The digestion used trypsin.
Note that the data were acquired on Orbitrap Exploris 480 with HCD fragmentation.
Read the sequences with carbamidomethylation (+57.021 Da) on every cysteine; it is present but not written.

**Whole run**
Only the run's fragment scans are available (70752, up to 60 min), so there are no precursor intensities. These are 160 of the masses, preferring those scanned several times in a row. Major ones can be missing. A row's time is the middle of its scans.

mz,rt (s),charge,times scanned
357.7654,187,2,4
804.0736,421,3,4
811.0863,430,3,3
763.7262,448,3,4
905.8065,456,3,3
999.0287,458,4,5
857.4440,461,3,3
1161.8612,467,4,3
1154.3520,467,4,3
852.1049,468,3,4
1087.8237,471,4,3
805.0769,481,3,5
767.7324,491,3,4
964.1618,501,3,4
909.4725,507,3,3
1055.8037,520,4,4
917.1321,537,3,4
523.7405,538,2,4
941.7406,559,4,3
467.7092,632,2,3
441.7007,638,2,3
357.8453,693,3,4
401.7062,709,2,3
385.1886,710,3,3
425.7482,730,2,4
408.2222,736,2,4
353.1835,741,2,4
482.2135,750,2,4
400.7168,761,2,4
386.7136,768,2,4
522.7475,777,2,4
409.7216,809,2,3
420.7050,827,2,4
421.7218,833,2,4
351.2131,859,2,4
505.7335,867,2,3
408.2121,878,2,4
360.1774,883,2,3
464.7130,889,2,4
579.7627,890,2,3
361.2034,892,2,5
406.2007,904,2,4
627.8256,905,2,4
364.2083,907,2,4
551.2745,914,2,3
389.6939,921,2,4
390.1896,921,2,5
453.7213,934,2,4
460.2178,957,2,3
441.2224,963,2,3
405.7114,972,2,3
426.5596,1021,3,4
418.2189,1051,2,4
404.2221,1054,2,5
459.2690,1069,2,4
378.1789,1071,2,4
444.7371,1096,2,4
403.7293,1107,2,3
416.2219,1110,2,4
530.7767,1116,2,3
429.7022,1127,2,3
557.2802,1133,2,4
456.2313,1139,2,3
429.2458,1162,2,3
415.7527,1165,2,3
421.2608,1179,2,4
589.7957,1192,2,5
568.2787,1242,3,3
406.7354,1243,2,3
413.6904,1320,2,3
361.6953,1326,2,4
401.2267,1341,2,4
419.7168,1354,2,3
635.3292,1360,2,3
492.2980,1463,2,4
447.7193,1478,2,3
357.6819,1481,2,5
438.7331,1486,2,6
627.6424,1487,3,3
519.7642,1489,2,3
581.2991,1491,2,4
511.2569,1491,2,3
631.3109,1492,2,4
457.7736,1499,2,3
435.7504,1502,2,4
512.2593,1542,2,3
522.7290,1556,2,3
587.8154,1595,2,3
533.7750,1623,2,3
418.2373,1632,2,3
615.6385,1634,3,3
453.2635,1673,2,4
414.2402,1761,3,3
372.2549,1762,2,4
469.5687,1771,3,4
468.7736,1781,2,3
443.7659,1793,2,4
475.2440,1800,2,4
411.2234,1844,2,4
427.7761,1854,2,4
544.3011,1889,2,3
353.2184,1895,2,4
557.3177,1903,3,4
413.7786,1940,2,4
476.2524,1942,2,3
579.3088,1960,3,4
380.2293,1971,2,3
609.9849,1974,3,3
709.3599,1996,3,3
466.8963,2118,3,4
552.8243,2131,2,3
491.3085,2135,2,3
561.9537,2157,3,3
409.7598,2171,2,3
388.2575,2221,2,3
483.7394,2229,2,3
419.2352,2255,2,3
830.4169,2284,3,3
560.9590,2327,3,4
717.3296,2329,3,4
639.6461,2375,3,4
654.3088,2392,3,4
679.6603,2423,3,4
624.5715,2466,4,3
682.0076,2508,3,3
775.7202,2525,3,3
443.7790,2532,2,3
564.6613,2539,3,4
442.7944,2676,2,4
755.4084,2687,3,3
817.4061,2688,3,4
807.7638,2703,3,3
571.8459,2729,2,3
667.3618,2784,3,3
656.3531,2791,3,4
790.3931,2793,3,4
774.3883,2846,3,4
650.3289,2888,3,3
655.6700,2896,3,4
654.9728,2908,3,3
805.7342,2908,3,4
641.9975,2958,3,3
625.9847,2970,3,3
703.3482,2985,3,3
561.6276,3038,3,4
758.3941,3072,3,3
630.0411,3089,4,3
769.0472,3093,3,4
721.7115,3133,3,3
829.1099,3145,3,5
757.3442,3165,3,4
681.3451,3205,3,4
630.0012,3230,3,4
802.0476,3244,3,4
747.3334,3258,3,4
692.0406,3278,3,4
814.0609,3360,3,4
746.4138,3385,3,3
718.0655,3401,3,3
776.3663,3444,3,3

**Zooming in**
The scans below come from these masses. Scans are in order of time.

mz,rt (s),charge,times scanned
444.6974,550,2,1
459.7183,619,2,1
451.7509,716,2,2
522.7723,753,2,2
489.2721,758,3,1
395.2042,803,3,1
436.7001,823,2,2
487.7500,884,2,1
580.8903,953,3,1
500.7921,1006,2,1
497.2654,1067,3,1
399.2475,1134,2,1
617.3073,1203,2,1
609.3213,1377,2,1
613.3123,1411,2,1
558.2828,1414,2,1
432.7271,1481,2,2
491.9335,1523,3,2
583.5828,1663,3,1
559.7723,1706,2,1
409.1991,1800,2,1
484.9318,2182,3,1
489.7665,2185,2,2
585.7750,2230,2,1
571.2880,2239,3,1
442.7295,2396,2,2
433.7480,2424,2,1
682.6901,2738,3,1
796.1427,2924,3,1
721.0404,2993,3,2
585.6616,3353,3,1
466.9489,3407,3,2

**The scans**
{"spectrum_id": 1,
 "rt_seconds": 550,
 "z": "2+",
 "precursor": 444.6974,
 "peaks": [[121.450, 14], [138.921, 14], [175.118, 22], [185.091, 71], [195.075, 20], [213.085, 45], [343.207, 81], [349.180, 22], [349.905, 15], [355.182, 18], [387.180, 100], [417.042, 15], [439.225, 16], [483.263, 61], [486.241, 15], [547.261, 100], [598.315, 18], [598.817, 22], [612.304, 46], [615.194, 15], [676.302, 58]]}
Possible sequences:
* DPEGM[Oxidation]PAR (very high, 99%)
Peak assignments:
mz,ion
175.12,y1
343.21,y3
547.26,y5
676.30,y6
387.18,y7++
213.09,b2
483.26,y5-CH4SO
612.30,y6-CH4SO
355.18,y7-CH4SO++
195.08,b2-H2O
185.09,a2

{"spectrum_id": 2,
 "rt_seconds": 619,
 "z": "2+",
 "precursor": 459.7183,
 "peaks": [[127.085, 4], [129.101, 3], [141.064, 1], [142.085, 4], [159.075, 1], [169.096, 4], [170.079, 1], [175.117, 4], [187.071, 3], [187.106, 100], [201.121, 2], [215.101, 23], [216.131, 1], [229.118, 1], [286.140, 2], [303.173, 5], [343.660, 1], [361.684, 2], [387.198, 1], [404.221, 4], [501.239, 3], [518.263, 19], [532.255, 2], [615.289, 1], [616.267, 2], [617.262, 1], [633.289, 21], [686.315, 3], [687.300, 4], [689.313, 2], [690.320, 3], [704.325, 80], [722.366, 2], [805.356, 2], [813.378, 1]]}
Possible sequences:
* DVADNTGAR (very high, 99%)
Peak assignments:
mz,ion
175.12,y1
303.17,y3
404.22,y4
518.26,y5
633.29,y6
704.33,y7
215.10,b2
286.14,b3
387.20,y4-NH3
501.24,y5-NH3
616.27,y6-NH3
686.32,y7-H2O
687.30,y7-NH3
343.66,y7-H2O++
187.11,a2
141.06,int(TG-H2O)
159.08,int(TG)
187.07,int(AD)

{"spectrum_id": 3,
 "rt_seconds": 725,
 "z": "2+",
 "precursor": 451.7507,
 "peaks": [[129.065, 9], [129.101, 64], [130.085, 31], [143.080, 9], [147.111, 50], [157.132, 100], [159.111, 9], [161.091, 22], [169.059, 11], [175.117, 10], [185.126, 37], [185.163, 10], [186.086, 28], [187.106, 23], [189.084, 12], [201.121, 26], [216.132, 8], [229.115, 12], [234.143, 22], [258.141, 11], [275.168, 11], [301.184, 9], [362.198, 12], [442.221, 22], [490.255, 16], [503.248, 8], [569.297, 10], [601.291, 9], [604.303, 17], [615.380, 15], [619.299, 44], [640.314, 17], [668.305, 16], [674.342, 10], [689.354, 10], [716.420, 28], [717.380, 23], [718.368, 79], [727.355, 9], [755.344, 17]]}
Possible sequences:
* ALVEQSQK (very high, 99%)
Peak assignments:
mz,ion
147.11,y1
275.17,y2
362.20,y3
490.26,y4
619.30,y5
718.37,y6
185.13,b2
129.10,y1-H2O
130.09,y1-NH3
258.14,y2-NH3
601.29,y5-H2O
157.13,a2
201.12,int(VE-CO)
229.12,int(VE)

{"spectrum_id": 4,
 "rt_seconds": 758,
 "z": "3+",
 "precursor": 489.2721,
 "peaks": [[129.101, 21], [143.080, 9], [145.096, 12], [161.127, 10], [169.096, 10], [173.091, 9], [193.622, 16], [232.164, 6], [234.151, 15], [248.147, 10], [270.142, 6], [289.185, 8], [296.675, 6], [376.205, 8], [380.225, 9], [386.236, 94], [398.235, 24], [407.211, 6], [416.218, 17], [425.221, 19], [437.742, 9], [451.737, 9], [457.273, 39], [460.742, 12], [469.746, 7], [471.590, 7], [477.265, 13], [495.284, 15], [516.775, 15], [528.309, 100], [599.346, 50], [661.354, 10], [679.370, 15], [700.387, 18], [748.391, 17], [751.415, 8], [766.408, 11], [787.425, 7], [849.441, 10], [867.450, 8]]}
Possible sequences:
* KPATPPSTAAAPGAKT (moderate, 75%)
* anything else (very low, 25%)
Peak assignments:
mz,ion
787.43,y9
398.24,b4
495.28,b5
248.15,b5++
296.68,b6++
679.37,b7
380.23,b4-H2O
661.35,b7-H2O

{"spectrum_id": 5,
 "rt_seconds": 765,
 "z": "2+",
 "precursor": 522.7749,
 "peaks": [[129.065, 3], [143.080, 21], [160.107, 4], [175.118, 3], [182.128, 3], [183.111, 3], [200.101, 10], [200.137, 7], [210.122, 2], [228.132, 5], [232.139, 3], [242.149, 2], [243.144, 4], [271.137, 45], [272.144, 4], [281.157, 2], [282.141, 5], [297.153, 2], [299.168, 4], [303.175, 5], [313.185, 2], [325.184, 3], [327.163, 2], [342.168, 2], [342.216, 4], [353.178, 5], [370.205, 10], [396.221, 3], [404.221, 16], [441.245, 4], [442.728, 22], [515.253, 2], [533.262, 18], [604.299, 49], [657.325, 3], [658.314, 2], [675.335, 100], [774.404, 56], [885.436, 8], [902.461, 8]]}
Possible sequences:
* AAQVAAETAGR (very high, 99%)
Peak assignments:
mz,ion
175.12,y1
232.14,y2
303.18,y3
404.22,y4
533.26,y5
604.30,y6
675.34,y7
774.40,y8
902.46,y9
143.08,b2
271.14,b3
370.21,b4
441.25,b5
515.25,y5-H2O
657.33,y7-H2O
658.31,y7-NH3
885.44,y9-NH3
442.73,y9-H2O++
353.18,b4-NH3
243.14,a3
129.07,int(AG)
200.10,int(AQ)
200.14,int(QV-CO)
228.13,int(QV)
242.15,int(VAA)
299.17,int(AQV)

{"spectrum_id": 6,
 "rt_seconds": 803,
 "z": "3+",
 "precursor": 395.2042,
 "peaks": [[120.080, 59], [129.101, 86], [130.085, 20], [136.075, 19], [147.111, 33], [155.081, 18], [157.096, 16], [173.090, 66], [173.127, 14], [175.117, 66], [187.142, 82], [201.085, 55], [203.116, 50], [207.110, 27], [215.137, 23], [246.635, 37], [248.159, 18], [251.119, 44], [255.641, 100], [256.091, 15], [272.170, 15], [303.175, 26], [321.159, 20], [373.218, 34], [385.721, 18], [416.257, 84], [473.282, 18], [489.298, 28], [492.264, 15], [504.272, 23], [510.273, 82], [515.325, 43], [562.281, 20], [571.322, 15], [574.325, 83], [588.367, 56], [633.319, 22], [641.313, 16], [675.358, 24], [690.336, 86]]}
Possible sequences:
* SFLHTAQHSR (low, 50%)
* anything else (low, 50%)
Peak assignments:
mz,ion
175.12,y1
207.11,a2
120.08,imm. F

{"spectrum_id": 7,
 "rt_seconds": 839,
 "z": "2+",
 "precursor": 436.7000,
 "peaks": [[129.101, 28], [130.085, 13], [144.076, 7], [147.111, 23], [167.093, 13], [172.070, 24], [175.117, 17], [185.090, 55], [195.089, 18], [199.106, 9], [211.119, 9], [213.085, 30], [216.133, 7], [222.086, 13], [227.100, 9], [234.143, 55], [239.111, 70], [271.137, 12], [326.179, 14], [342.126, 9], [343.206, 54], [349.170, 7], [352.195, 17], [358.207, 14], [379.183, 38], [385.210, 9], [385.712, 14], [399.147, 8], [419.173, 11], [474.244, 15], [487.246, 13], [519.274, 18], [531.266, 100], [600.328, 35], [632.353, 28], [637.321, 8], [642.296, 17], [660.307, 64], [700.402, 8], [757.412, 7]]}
Against scan 1, this peptide measures about 15.99 Da lighter. Recurring here: scan 1's b2, y1 and y3. Moved by the same mass, divided by the ion's charge: that scan's y5 to 531.27, y6 to 660.31, y7++ to 379.18.
Possible sequences:
* DPEGMPAR (very high, 99%)
Peak assignments:
mz,ion
175.12,y1
343.21,y3
474.24,y4
531.27,y5
660.31,y6
379.18,y7++
213.09,b2
342.13,b3
399.15,b4
326.18,y3-NH3
642.30,y6-H2O
185.09,a2
199.11,int(PE-CO)
227.10,int(PE)

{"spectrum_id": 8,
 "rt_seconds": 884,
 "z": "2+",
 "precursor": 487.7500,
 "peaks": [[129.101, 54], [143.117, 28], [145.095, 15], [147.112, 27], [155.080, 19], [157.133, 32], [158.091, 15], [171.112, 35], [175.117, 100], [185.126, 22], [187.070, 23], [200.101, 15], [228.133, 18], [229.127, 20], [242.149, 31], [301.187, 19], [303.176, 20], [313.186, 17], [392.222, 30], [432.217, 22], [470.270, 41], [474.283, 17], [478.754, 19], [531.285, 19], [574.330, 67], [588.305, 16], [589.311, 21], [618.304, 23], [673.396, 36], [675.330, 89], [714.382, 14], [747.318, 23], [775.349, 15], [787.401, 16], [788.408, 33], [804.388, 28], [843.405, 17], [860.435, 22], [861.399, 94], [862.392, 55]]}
Possible sequences:
* LGEGSVEGAR (high, 95%)
Peak assignments:
mz,ion
175.12,y1
303.18,y3
432.22,y4
531.29,y5
675.33,y7
804.39,y8
861.40,y9
171.11,b2
158.09,y1-NH3
229.13,y2-NH3
143.12,a2

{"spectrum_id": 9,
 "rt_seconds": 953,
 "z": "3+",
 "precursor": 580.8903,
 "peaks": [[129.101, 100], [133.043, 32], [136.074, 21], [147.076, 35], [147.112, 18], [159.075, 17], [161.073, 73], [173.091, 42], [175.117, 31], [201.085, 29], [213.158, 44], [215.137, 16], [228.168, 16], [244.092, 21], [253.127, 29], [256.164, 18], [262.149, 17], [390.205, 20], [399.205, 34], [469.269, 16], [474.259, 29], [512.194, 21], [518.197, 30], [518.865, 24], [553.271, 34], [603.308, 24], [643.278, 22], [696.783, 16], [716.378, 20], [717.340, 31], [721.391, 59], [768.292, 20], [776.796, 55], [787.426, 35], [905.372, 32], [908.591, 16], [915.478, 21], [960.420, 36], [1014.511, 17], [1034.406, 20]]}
Possible sequences:
* GMCDDKEFDEDHSR (very high, 99%)
Peak assignments:
mz,ion
175.12,y1
262.15,y2
399.21,y3
643.28,y5
905.37,y7
1034.41,y8
696.78,y11++
776.80,y12++
518.20,y12+++
768.29,y12-NH3++
161.07,a2
133.04,imm. C(cam)

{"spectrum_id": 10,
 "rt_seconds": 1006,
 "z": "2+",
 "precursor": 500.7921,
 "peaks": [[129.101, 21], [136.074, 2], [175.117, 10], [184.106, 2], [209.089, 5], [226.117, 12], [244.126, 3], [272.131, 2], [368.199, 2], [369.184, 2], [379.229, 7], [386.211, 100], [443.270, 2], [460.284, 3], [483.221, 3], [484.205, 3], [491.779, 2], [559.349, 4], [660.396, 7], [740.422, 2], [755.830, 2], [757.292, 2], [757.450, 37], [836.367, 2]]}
Possible sequences:
* DKPTVTALR (high, 95%)
Peak assignments:
mz,ion
175.12,y1
460.28,y4
559.35,y5
660.40,y6
757.45,y7
379.23,y7++
443.27,y8++
244.13,b2
740.42,y7-NH3
226.12,b2-H2O
491.78,precursor-H2O++

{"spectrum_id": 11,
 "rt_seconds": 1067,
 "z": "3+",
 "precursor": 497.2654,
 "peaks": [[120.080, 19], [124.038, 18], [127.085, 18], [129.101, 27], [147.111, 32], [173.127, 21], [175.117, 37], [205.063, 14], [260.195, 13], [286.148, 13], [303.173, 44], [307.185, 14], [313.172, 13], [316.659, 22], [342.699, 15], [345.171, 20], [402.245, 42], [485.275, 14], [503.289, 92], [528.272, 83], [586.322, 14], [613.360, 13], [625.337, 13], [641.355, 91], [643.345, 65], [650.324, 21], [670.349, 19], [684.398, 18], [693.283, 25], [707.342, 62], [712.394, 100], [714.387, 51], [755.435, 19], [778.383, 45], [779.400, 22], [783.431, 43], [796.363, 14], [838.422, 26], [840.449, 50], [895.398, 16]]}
Possible sequences:
* IREEIAAGM[Oxidation]TVQR (very high, 99%)
Peak assignments:
mz,ion
175.12,y1
303.17,y2
402.25,y3
503.29,y4
650.32,y5
707.34,y6
778.38,y7
528.27,b4
641.36,b5
712.39,b6
783.43,b7
840.45,b8
286.15,y2-NH3
485.28,y4-H2O
586.32,y5-CH4SO
316.66,y5-H2O++
643.35,y6-CH4SO
345.17,y6-H2O++
714.39,y7-CH4SO
127.09,b2-NH3++
613.36,a5
684.40,a6
755.44,a7
205.06,int(GM[Oxidation])

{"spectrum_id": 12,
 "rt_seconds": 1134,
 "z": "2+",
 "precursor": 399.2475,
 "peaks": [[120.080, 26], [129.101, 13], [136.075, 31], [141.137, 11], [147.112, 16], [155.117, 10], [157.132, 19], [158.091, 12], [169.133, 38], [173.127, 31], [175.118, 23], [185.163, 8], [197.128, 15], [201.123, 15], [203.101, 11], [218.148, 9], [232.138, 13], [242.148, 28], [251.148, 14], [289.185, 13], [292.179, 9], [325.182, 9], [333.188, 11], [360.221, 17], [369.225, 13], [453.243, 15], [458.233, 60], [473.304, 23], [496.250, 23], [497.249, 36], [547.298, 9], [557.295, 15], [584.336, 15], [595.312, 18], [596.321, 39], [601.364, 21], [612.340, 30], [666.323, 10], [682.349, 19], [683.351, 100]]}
Possible sequences:
* VPGALAAAK (high, 95%)
Peak assignments:
mz,ion
147.11,y1
218.15,y2
289.19,y3
360.22,y4
473.30,y5
601.36,y7
197.13,b2
325.18,b4
129.10,y1-H2O
201.12,y2-NH3
584.34,y7-NH3
169.13,a2
242.15,int(GAL)

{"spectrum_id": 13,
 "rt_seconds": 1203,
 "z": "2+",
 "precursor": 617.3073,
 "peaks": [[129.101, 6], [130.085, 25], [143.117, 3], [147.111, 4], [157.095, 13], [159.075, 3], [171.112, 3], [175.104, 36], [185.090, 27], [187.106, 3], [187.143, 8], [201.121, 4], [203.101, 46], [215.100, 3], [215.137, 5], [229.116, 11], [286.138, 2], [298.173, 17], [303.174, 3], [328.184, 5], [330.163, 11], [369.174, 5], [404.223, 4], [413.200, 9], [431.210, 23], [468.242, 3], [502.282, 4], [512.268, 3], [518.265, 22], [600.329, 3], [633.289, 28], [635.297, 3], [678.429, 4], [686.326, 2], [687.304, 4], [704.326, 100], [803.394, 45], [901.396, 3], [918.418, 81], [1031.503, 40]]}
Compared with scan 2, the neutral mass is about 315.18 Da heavier. Recurring here: scan 2's y3, y4, y5, y6 and y7.
Possible sequences:
* TTLDVADNTGAR (very high, 99%)
Peak assignments:
mz,ion
303.17,y3
404.22,y4
518.27,y5
633.29,y6
704.33,y7
803.39,y8
918.42,y9
1031.50,y10
203.10,b2
431.21,b4
687.30,y7-NH3
901.40,y9-NH3
185.09,b2-H2O
298.17,b3-H2O
413.20,b4-H2O
512.27,b5-H2O
175.10,a2
143.12,int(VA-CO)
159.08,int(TG)
171.11,int(VA)
187.11,int(DV-CO)
187.14,int(TL-CO)
201.12,int(LD-CO)
215.10,int(DV)
215.14,int(TL)
229.12,int(LD)
286.14,int(DVA)
328.18,int(LDV)
330.16,int(TLD)

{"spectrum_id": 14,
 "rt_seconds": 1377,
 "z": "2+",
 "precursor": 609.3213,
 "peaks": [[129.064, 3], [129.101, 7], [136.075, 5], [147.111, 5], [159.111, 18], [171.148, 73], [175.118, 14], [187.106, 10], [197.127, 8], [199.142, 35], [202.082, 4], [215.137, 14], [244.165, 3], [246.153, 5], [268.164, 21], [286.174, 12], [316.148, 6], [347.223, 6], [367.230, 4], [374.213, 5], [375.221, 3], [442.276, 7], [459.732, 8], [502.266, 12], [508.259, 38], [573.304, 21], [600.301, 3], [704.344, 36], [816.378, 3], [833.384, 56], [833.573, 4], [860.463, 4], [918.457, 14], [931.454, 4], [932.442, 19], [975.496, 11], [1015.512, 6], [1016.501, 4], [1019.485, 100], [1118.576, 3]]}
Possible sequences:
* VVSVEMAQQAR (very high, 99%)
Peak assignments:
mz,ion
175.12,y1
246.15,y2
374.21,y3
502.27,y4
573.30,y5
704.34,y6
833.38,y7
932.44,y8
1019.49,y9
199.14,b2
286.17,b3
268.16,b3-H2O
367.23,b4-H2O
171.15,a2
600.30,precursor-H2O++
159.11,int(VS-CO)
187.11,int(VS)
316.15,int(SVE)

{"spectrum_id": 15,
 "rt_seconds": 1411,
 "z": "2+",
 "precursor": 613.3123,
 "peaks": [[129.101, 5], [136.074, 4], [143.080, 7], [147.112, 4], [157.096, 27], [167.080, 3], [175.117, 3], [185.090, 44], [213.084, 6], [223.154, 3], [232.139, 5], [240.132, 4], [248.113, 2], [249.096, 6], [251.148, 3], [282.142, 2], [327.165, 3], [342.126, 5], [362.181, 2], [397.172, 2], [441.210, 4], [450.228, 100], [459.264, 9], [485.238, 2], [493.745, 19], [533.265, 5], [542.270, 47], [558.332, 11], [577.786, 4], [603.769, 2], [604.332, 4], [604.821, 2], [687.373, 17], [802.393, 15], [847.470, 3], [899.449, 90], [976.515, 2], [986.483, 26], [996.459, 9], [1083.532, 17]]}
Possible sequences:
* AAPSPDEVNIGR (very high, 99%)
Peak assignments:
mz,ion
175.12,y1
232.14,y2
459.26,y4
558.33,y5
687.37,y6
802.39,y7
899.45,y8
450.23,y8++
986.48,y9
493.75,y9++
1083.53,y10
542.27,y10++
577.79,y11++
143.08,b2
240.13,b3
327.17,b4
533.27,y10-H2O++
157.10,int(PS-CO)
167.08,int(PS-H2O)
185.09,int(PS)
213.08,int(PD)
282.14,int(PSP)
342.13,int(PDE)

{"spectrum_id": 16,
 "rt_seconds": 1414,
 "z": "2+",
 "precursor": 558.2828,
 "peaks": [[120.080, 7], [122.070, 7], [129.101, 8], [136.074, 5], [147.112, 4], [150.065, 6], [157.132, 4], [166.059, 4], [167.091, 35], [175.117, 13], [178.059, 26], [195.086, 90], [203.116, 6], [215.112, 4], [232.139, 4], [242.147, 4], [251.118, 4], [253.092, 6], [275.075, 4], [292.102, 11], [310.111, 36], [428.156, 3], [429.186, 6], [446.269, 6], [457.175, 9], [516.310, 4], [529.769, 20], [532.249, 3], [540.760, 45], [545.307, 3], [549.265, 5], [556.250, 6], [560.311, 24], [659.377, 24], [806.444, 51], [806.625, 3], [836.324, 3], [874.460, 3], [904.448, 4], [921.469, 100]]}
Possible sequences:
* GHDFVNTIGR (very high, 99%)
Peak assignments:
mz,ion
175.12,y1
232.14,y2
446.27,y4
560.31,y5
659.38,y6
806.44,y7
921.47,y8
529.77,y9++
195.09,b2
310.11,b3
457.18,b4
556.25,b5
215.11,y2-NH3
904.45,y8-NH3
292.10,b3-H2O
167.09,a2
429.19,a4
253.09,int(HD)
120.08,imm. F

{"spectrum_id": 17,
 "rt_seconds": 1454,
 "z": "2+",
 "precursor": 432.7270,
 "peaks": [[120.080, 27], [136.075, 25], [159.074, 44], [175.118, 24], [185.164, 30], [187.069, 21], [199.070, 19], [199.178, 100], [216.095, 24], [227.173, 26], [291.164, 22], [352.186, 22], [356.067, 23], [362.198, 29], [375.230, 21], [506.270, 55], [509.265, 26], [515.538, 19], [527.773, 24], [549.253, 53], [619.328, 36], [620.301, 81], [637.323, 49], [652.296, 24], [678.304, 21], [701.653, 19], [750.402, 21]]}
Possible sequences: no reliable match

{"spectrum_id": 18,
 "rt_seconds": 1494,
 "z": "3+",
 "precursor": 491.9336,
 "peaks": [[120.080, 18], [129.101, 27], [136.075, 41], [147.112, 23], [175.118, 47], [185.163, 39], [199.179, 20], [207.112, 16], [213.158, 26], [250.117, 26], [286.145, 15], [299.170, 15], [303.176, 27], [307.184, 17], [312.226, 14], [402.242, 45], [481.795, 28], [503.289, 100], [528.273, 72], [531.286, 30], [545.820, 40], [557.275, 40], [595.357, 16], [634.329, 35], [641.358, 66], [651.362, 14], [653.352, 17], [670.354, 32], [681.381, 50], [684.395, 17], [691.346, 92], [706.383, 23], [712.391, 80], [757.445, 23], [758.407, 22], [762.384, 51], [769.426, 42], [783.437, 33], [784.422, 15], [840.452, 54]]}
Against scan 11, this peptide measures about 16.00 Da lighter. Recurring here: scan 11's b5, b6, b7, b8, y1, y2, y3 and y4. Moved by the same mass: scan 11's y5 to 634.33, y6 to 691.35, y7 to 762.38.
Possible sequences:
* IREEIAAGMTVQR (very high, 99%)
Peak assignments:
mz,ion
175.12,y1
303.18,y2
402.24,y3
503.29,y4
634.33,y5
691.35,y6
762.38,y7
528.27,b4
641.36,b5
712.39,b6
783.44,b7
840.45,b8
286.15,y2-NH3
684.40,a6

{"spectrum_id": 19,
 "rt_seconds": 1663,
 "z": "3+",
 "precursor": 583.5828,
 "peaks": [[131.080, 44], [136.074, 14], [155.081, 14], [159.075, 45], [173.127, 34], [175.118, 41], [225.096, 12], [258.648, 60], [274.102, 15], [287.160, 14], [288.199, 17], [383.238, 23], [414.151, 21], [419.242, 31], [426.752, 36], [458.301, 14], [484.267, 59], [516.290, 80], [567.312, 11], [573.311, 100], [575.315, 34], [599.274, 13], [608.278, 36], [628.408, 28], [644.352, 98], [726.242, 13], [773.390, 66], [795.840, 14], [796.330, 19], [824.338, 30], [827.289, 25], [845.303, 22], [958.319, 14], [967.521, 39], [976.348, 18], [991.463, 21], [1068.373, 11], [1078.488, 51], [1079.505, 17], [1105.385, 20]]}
Possible sequences:
* TGDEMHTGM[Oxidation]EAGPMLR (moderate, 70%)
* TGDEM[Oxidation]HTGMEAGPMLR (very low, 25%)
The peaks do not settle the modification site.
Peak assignments, taking the likeliest candidate:
mz,ion
175.12,y1
288.20,y2
419.24,y3
516.29,y4
258.65,y4++
573.31,y5
287.16,y5++
644.35,y6
773.39,y7
1078.49,y10
608.28,y11++
795.84,y14++
824.34,y15++
159.08,b2
274.10,b3
976.35,b9
1105.39,b10
599.27,y11-H2O++
958.32,b9-H2O
131.08,a2
155.08,int(GP)

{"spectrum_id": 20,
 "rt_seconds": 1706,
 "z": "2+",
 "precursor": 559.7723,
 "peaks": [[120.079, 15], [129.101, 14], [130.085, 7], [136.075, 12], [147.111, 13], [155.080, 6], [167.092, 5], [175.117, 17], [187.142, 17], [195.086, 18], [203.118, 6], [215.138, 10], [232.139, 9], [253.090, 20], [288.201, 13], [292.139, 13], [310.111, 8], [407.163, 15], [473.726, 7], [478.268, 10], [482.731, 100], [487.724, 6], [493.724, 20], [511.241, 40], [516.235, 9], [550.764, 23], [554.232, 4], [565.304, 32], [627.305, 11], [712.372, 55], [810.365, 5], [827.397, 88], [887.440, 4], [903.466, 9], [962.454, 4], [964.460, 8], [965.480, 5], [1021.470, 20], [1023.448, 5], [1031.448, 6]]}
Possible sequences:
* PGHDFSFVGR (very high, 99%)
Peak assignments:
mz,ion
175.12,y1
232.14,y2
478.27,y4
565.30,y5
712.37,y6
827.40,y7
964.46,y8
482.73,y8++
1021.47,y9
511.24,y9++
155.08,b2
292.14,b3
407.16,b4
554.23,b5
810.37,y7-NH3
473.73,y8-H2O++
550.76,precursor-H2O++
167.09,int(GH-CO)
195.09,int(GH)
253.09,int(HD)
310.11,int(GHD)
120.08,imm. F

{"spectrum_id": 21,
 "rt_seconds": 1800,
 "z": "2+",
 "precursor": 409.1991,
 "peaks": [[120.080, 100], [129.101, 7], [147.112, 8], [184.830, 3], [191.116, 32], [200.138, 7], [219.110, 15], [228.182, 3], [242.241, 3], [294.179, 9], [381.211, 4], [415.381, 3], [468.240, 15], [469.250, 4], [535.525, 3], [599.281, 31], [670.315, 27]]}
Possible sequences:
* FAMSSFK (very high, 99%)
Peak assignments:
mz,ion
147.11,y1
294.18,y2
381.21,y3
468.24,y4
599.28,y5
670.32,y6
219.11,b2
129.10,y1-H2O
191.12,a2
120.08,imm. F

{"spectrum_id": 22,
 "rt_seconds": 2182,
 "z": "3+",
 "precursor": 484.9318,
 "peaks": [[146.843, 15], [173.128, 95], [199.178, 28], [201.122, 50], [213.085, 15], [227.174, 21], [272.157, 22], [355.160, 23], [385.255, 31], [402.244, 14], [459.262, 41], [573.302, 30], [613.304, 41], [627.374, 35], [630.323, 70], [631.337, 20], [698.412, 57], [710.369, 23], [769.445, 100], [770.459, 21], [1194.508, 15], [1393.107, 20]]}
Possible sequences:
* LLEPDAALGNGGLGR (high, 90%)
Peak assignments:
mz,ion
402.24,y4
459.26,y5
573.30,y6
630.32,y7
227.17,b2
710.37,b7
613.30,y7-NH3
199.18,a2
355.16,int(PDAA)

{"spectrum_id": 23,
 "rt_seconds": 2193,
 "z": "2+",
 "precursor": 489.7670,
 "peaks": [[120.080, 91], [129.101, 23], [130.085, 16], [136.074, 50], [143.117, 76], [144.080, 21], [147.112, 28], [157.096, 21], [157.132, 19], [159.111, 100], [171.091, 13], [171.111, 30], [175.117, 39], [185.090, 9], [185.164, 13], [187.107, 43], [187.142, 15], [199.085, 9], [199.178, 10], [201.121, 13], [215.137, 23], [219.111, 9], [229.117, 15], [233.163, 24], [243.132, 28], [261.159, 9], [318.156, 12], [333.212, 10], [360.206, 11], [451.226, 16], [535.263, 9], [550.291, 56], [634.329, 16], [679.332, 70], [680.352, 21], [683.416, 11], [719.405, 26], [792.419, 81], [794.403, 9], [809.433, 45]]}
Possible sequences:
* SVIEVFER (very high, 99%)
Peak assignments:
mz,ion
175.12,y1
451.23,y3
550.29,y4
679.33,y5
792.42,y6
187.11,b2
159.11,a2
201.12,int(EV-CO)
215.14,int(IE-CO)
229.12,int(EV)
243.13,int(IE)
120.08,imm. F

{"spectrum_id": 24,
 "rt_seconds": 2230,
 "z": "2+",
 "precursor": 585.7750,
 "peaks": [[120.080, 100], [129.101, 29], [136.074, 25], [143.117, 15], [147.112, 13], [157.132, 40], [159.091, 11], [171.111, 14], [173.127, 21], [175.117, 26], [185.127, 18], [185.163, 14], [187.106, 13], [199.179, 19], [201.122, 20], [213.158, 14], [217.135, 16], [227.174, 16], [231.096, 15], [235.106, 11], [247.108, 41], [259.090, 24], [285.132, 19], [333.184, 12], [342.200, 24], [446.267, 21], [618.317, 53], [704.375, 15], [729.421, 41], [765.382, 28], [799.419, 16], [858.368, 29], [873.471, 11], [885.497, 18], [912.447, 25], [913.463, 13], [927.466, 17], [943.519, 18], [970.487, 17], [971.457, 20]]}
Possible sequences:
* EEFFGDISAR (very high, 99%)
Peak assignments:
mz,ion
175.12,y1
333.18,y3
446.27,y4
618.32,y6
765.38,y7
912.45,y8
259.09,b2
231.10,a2
120.08,imm. F

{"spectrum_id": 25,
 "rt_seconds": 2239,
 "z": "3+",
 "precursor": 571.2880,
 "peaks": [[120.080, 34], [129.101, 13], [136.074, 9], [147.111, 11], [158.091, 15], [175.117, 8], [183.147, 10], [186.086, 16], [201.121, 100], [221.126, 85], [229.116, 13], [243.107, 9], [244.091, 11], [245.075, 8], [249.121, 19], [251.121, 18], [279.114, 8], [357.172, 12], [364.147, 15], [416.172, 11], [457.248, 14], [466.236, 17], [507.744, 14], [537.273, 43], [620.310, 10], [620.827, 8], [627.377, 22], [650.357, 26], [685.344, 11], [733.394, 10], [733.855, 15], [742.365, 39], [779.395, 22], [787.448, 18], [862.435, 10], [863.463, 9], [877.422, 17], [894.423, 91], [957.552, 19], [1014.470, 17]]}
Possible sequences:
* DLNELLHSADVDKDK (high, 90%)
Peak assignments:
mz,ion
147.11,y1
877.42,y8
1014.47,y9
507.74,y9++
620.83,y11++
685.34,y12++
742.37,y13++
229.12,b2
129.10,y1-H2O
733.86,y13-NH3++
201.12,a2
357.17,int(LNE)
Probable second peptide in the scan: MFELYPGQR, 2+, precursor 570.78. Ions: y1 175.12, b2 279.11, y4 457.25, y5 620.31, y6 733.39, y7 862.44

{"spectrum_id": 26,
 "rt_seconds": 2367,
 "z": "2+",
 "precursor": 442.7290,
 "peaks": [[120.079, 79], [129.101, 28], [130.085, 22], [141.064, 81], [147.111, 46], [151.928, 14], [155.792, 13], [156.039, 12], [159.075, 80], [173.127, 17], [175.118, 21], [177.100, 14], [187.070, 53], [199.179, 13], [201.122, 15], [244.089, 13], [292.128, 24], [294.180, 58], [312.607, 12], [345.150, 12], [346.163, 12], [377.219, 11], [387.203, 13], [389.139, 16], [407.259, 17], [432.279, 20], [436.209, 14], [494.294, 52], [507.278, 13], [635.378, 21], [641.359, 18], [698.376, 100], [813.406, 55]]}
Possible sequences:
* AN[Deamidated]GFSIFK (very high, 99%)
Peak assignments:
mz,ion
147.11,y1
294.18,y2
407.26,y3
494.29,y4
641.36,y5
698.38,y6
813.41,y7
187.07,b2
244.09,b3
129.10,y1-H2O
130.09,y1-NH3
159.08,a2
173.13,int(SI-CO)
201.12,int(SI)
292.13,int(GFS)
120.08,imm. F

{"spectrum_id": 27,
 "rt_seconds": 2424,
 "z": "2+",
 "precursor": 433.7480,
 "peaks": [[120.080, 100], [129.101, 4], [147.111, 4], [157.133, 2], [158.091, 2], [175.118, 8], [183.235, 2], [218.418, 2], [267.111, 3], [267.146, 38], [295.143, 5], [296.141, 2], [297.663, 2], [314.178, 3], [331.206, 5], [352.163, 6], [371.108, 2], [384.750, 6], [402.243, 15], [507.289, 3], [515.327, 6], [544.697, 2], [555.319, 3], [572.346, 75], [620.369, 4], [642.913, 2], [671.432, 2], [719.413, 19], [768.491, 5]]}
Possible sequences:
* FFGLAGVR (very high, 99%)
Peak assignments:
mz,ion
175.12,y1
331.21,y3
402.24,y4
515.33,y5
572.35,y6
719.41,y7
295.14,b2
352.16,b3
158.09,y1-NH3
314.18,y3-NH3
555.32,y6-NH3
267.15,a2
120.08,imm. F

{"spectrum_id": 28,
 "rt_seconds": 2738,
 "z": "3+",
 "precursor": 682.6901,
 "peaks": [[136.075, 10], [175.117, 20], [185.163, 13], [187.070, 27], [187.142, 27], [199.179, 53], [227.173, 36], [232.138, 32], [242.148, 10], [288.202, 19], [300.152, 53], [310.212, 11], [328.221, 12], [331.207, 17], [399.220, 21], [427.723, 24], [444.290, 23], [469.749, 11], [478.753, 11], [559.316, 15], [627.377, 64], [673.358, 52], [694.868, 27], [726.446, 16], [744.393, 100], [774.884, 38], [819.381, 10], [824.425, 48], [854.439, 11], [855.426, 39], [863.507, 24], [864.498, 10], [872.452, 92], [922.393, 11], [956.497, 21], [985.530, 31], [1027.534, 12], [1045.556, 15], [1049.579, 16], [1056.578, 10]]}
Possible sequences:
* GELVVCGGPQWHVPLEIR (very high, 99%)
Peak assignments:
mz,ion
175.12,y1
288.20,y2
627.38,y5
726.45,y6
863.51,y7
1049.58,y8
694.87,y12++
774.88,y13++
824.43,y14++
187.07,b2
300.15,b3
399.22,b4
310.21,int(VPL)

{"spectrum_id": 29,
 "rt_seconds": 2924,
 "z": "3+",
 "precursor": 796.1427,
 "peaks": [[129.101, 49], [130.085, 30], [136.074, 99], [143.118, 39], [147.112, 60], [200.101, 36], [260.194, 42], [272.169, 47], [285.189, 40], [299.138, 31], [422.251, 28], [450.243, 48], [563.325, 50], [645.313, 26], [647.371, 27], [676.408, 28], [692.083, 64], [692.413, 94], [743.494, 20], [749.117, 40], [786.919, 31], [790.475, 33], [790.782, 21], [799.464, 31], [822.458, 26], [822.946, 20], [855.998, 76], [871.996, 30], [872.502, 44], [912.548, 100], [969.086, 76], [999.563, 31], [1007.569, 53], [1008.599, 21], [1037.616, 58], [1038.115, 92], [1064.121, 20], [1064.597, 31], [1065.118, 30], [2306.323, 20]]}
Possible sequences:
* AAGIHLILATQRPSVDVITGLIK (very high, 99%)
Peak assignments:
mz,ion
147.11,y1
260.19,y2
743.49,y7
799.46,y15++
856.00,y16++
912.55,y17++
969.09,y18++
1037.62,y19++
200.10,b3
450.24,b5
563.33,b6
676.41,b7
822.46,b16++
872.00,b17++
1007.57,b20++
1064.12,b21++
129.10,y1-H2O
130.09,y1-NH3
422.25,a5
872.50,b17++ isotope
1038.12,y19++ isotope

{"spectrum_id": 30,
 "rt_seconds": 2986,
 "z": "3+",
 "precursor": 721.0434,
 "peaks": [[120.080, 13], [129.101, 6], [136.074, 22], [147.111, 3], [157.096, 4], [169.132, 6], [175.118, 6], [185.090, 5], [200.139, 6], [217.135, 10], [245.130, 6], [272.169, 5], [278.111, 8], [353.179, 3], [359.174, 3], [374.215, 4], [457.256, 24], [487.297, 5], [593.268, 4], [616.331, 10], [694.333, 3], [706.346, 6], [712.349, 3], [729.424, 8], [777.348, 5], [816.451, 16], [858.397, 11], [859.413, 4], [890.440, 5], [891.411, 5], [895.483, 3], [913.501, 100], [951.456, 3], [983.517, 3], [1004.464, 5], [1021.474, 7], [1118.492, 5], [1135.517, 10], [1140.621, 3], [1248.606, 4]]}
Possible sequences:
* LMNPSPAFYNLPSIELAQR (very high, 99%)
Peak assignments:
mz,ion
175.12,y1
374.22,y3
487.30,y4
616.33,y5
729.42,y6
816.45,y7
913.50,y8
457.26,y8++
1140.62,y10
245.13,b2
359.17,b3
858.40,b8
1021.47,b9
1135.52,b10
1248.61,b11
895.48,y8-H2O
1004.46,b9-NH3
1118.49,b10-NH3
217.14,a2
157.10,int(PS-CO)
185.09,int(PS)
278.11,int(YN)
353.18,int(PSPA)
593.27,int(PAFYN)
706.35,int(PAFYNL)
120.08,imm. F
136.07,imm. Y

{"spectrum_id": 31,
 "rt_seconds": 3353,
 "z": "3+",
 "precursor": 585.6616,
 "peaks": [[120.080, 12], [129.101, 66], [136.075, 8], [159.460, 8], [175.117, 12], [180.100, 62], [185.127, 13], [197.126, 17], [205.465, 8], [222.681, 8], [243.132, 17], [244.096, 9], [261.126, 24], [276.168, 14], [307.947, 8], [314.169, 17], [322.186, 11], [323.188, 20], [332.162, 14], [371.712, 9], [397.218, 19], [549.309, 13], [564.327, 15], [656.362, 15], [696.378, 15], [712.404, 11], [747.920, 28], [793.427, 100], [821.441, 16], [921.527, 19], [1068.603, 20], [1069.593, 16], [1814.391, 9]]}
Possible sequences:
* LM[Oxidation]ALELFKPFIFNR (very high, 99%)
Peak assignments:
mz,ion
175.12,y1
549.31,y4
696.38,y5
793.43,y6
397.22,y6++
921.53,y7
1068.60,y8
712.40,y11++
747.92,y12++
821.44,y13++
261.13,b2
332.16,b3
197.13,b2-CH4SO
564.33,precursor-CH4SO+++
185.13,int(AL)
243.13,int(LE)
276.17,int(FK)
314.17,int(ALE)
120.08,imm. F

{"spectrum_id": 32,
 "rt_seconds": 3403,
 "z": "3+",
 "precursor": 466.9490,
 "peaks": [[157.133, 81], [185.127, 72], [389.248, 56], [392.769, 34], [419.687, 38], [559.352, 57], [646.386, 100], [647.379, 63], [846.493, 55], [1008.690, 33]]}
Possible sequences:
* ALSPLASLSGLLTR (high, 90%)
Peak assignments:
mz,ion
389.25,y3
559.35,y5
646.39,y6
846.49,y8
185.13,b2
157.13,a2

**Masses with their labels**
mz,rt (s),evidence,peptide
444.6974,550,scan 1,DPEGM[Oxidation]PAR
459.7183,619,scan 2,DVADNTGAR
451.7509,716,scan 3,ALVEQSQK
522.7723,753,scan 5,AAQVAAETAGR
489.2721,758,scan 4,KPATPPSTAAAPGAKT (uncertain)
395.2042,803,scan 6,SFLHTAQHSR (only a guess)
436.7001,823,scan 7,DPEGMPAR
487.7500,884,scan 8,LGEGSVEGAR
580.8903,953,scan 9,GMCDDKEFDEDHSR
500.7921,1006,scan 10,DKPTVTALR
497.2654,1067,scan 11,IREEIAAGM[Oxidation]TVQR
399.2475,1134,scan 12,VPGALAAAK
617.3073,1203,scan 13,TTLDVADNTGAR
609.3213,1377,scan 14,VVSVEMAQQAR
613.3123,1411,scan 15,AAPSPDEVNIGR
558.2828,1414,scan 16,GHDFVNTIGR
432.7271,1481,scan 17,not assigned
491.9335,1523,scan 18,IREEIAAGMTVQR
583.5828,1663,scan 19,TGDEMHTGM[Oxidation]EAGPMLR (site uncertain)
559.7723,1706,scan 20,PGHDFSFVGR
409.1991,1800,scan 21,FAMSSFK
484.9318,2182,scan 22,LLEPDAALGNGGLGR
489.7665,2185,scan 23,SVIEVFER
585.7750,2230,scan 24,EEFFGDISAR
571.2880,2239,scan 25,DLNELLHSADVDKDK
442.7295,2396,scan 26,AN[Deamidated]GFSIFK
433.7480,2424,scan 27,FFGLAGVR
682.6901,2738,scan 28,GELVVCGGPQWHVPLEIR
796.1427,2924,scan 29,AAGIHLILATQRPSVDVITGLIK
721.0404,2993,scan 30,LMNPSPAFYNLPSIELAQR
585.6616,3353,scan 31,LM[Oxidation]ALELFKPFIFNR
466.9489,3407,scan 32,ALSPLASLSGLLTR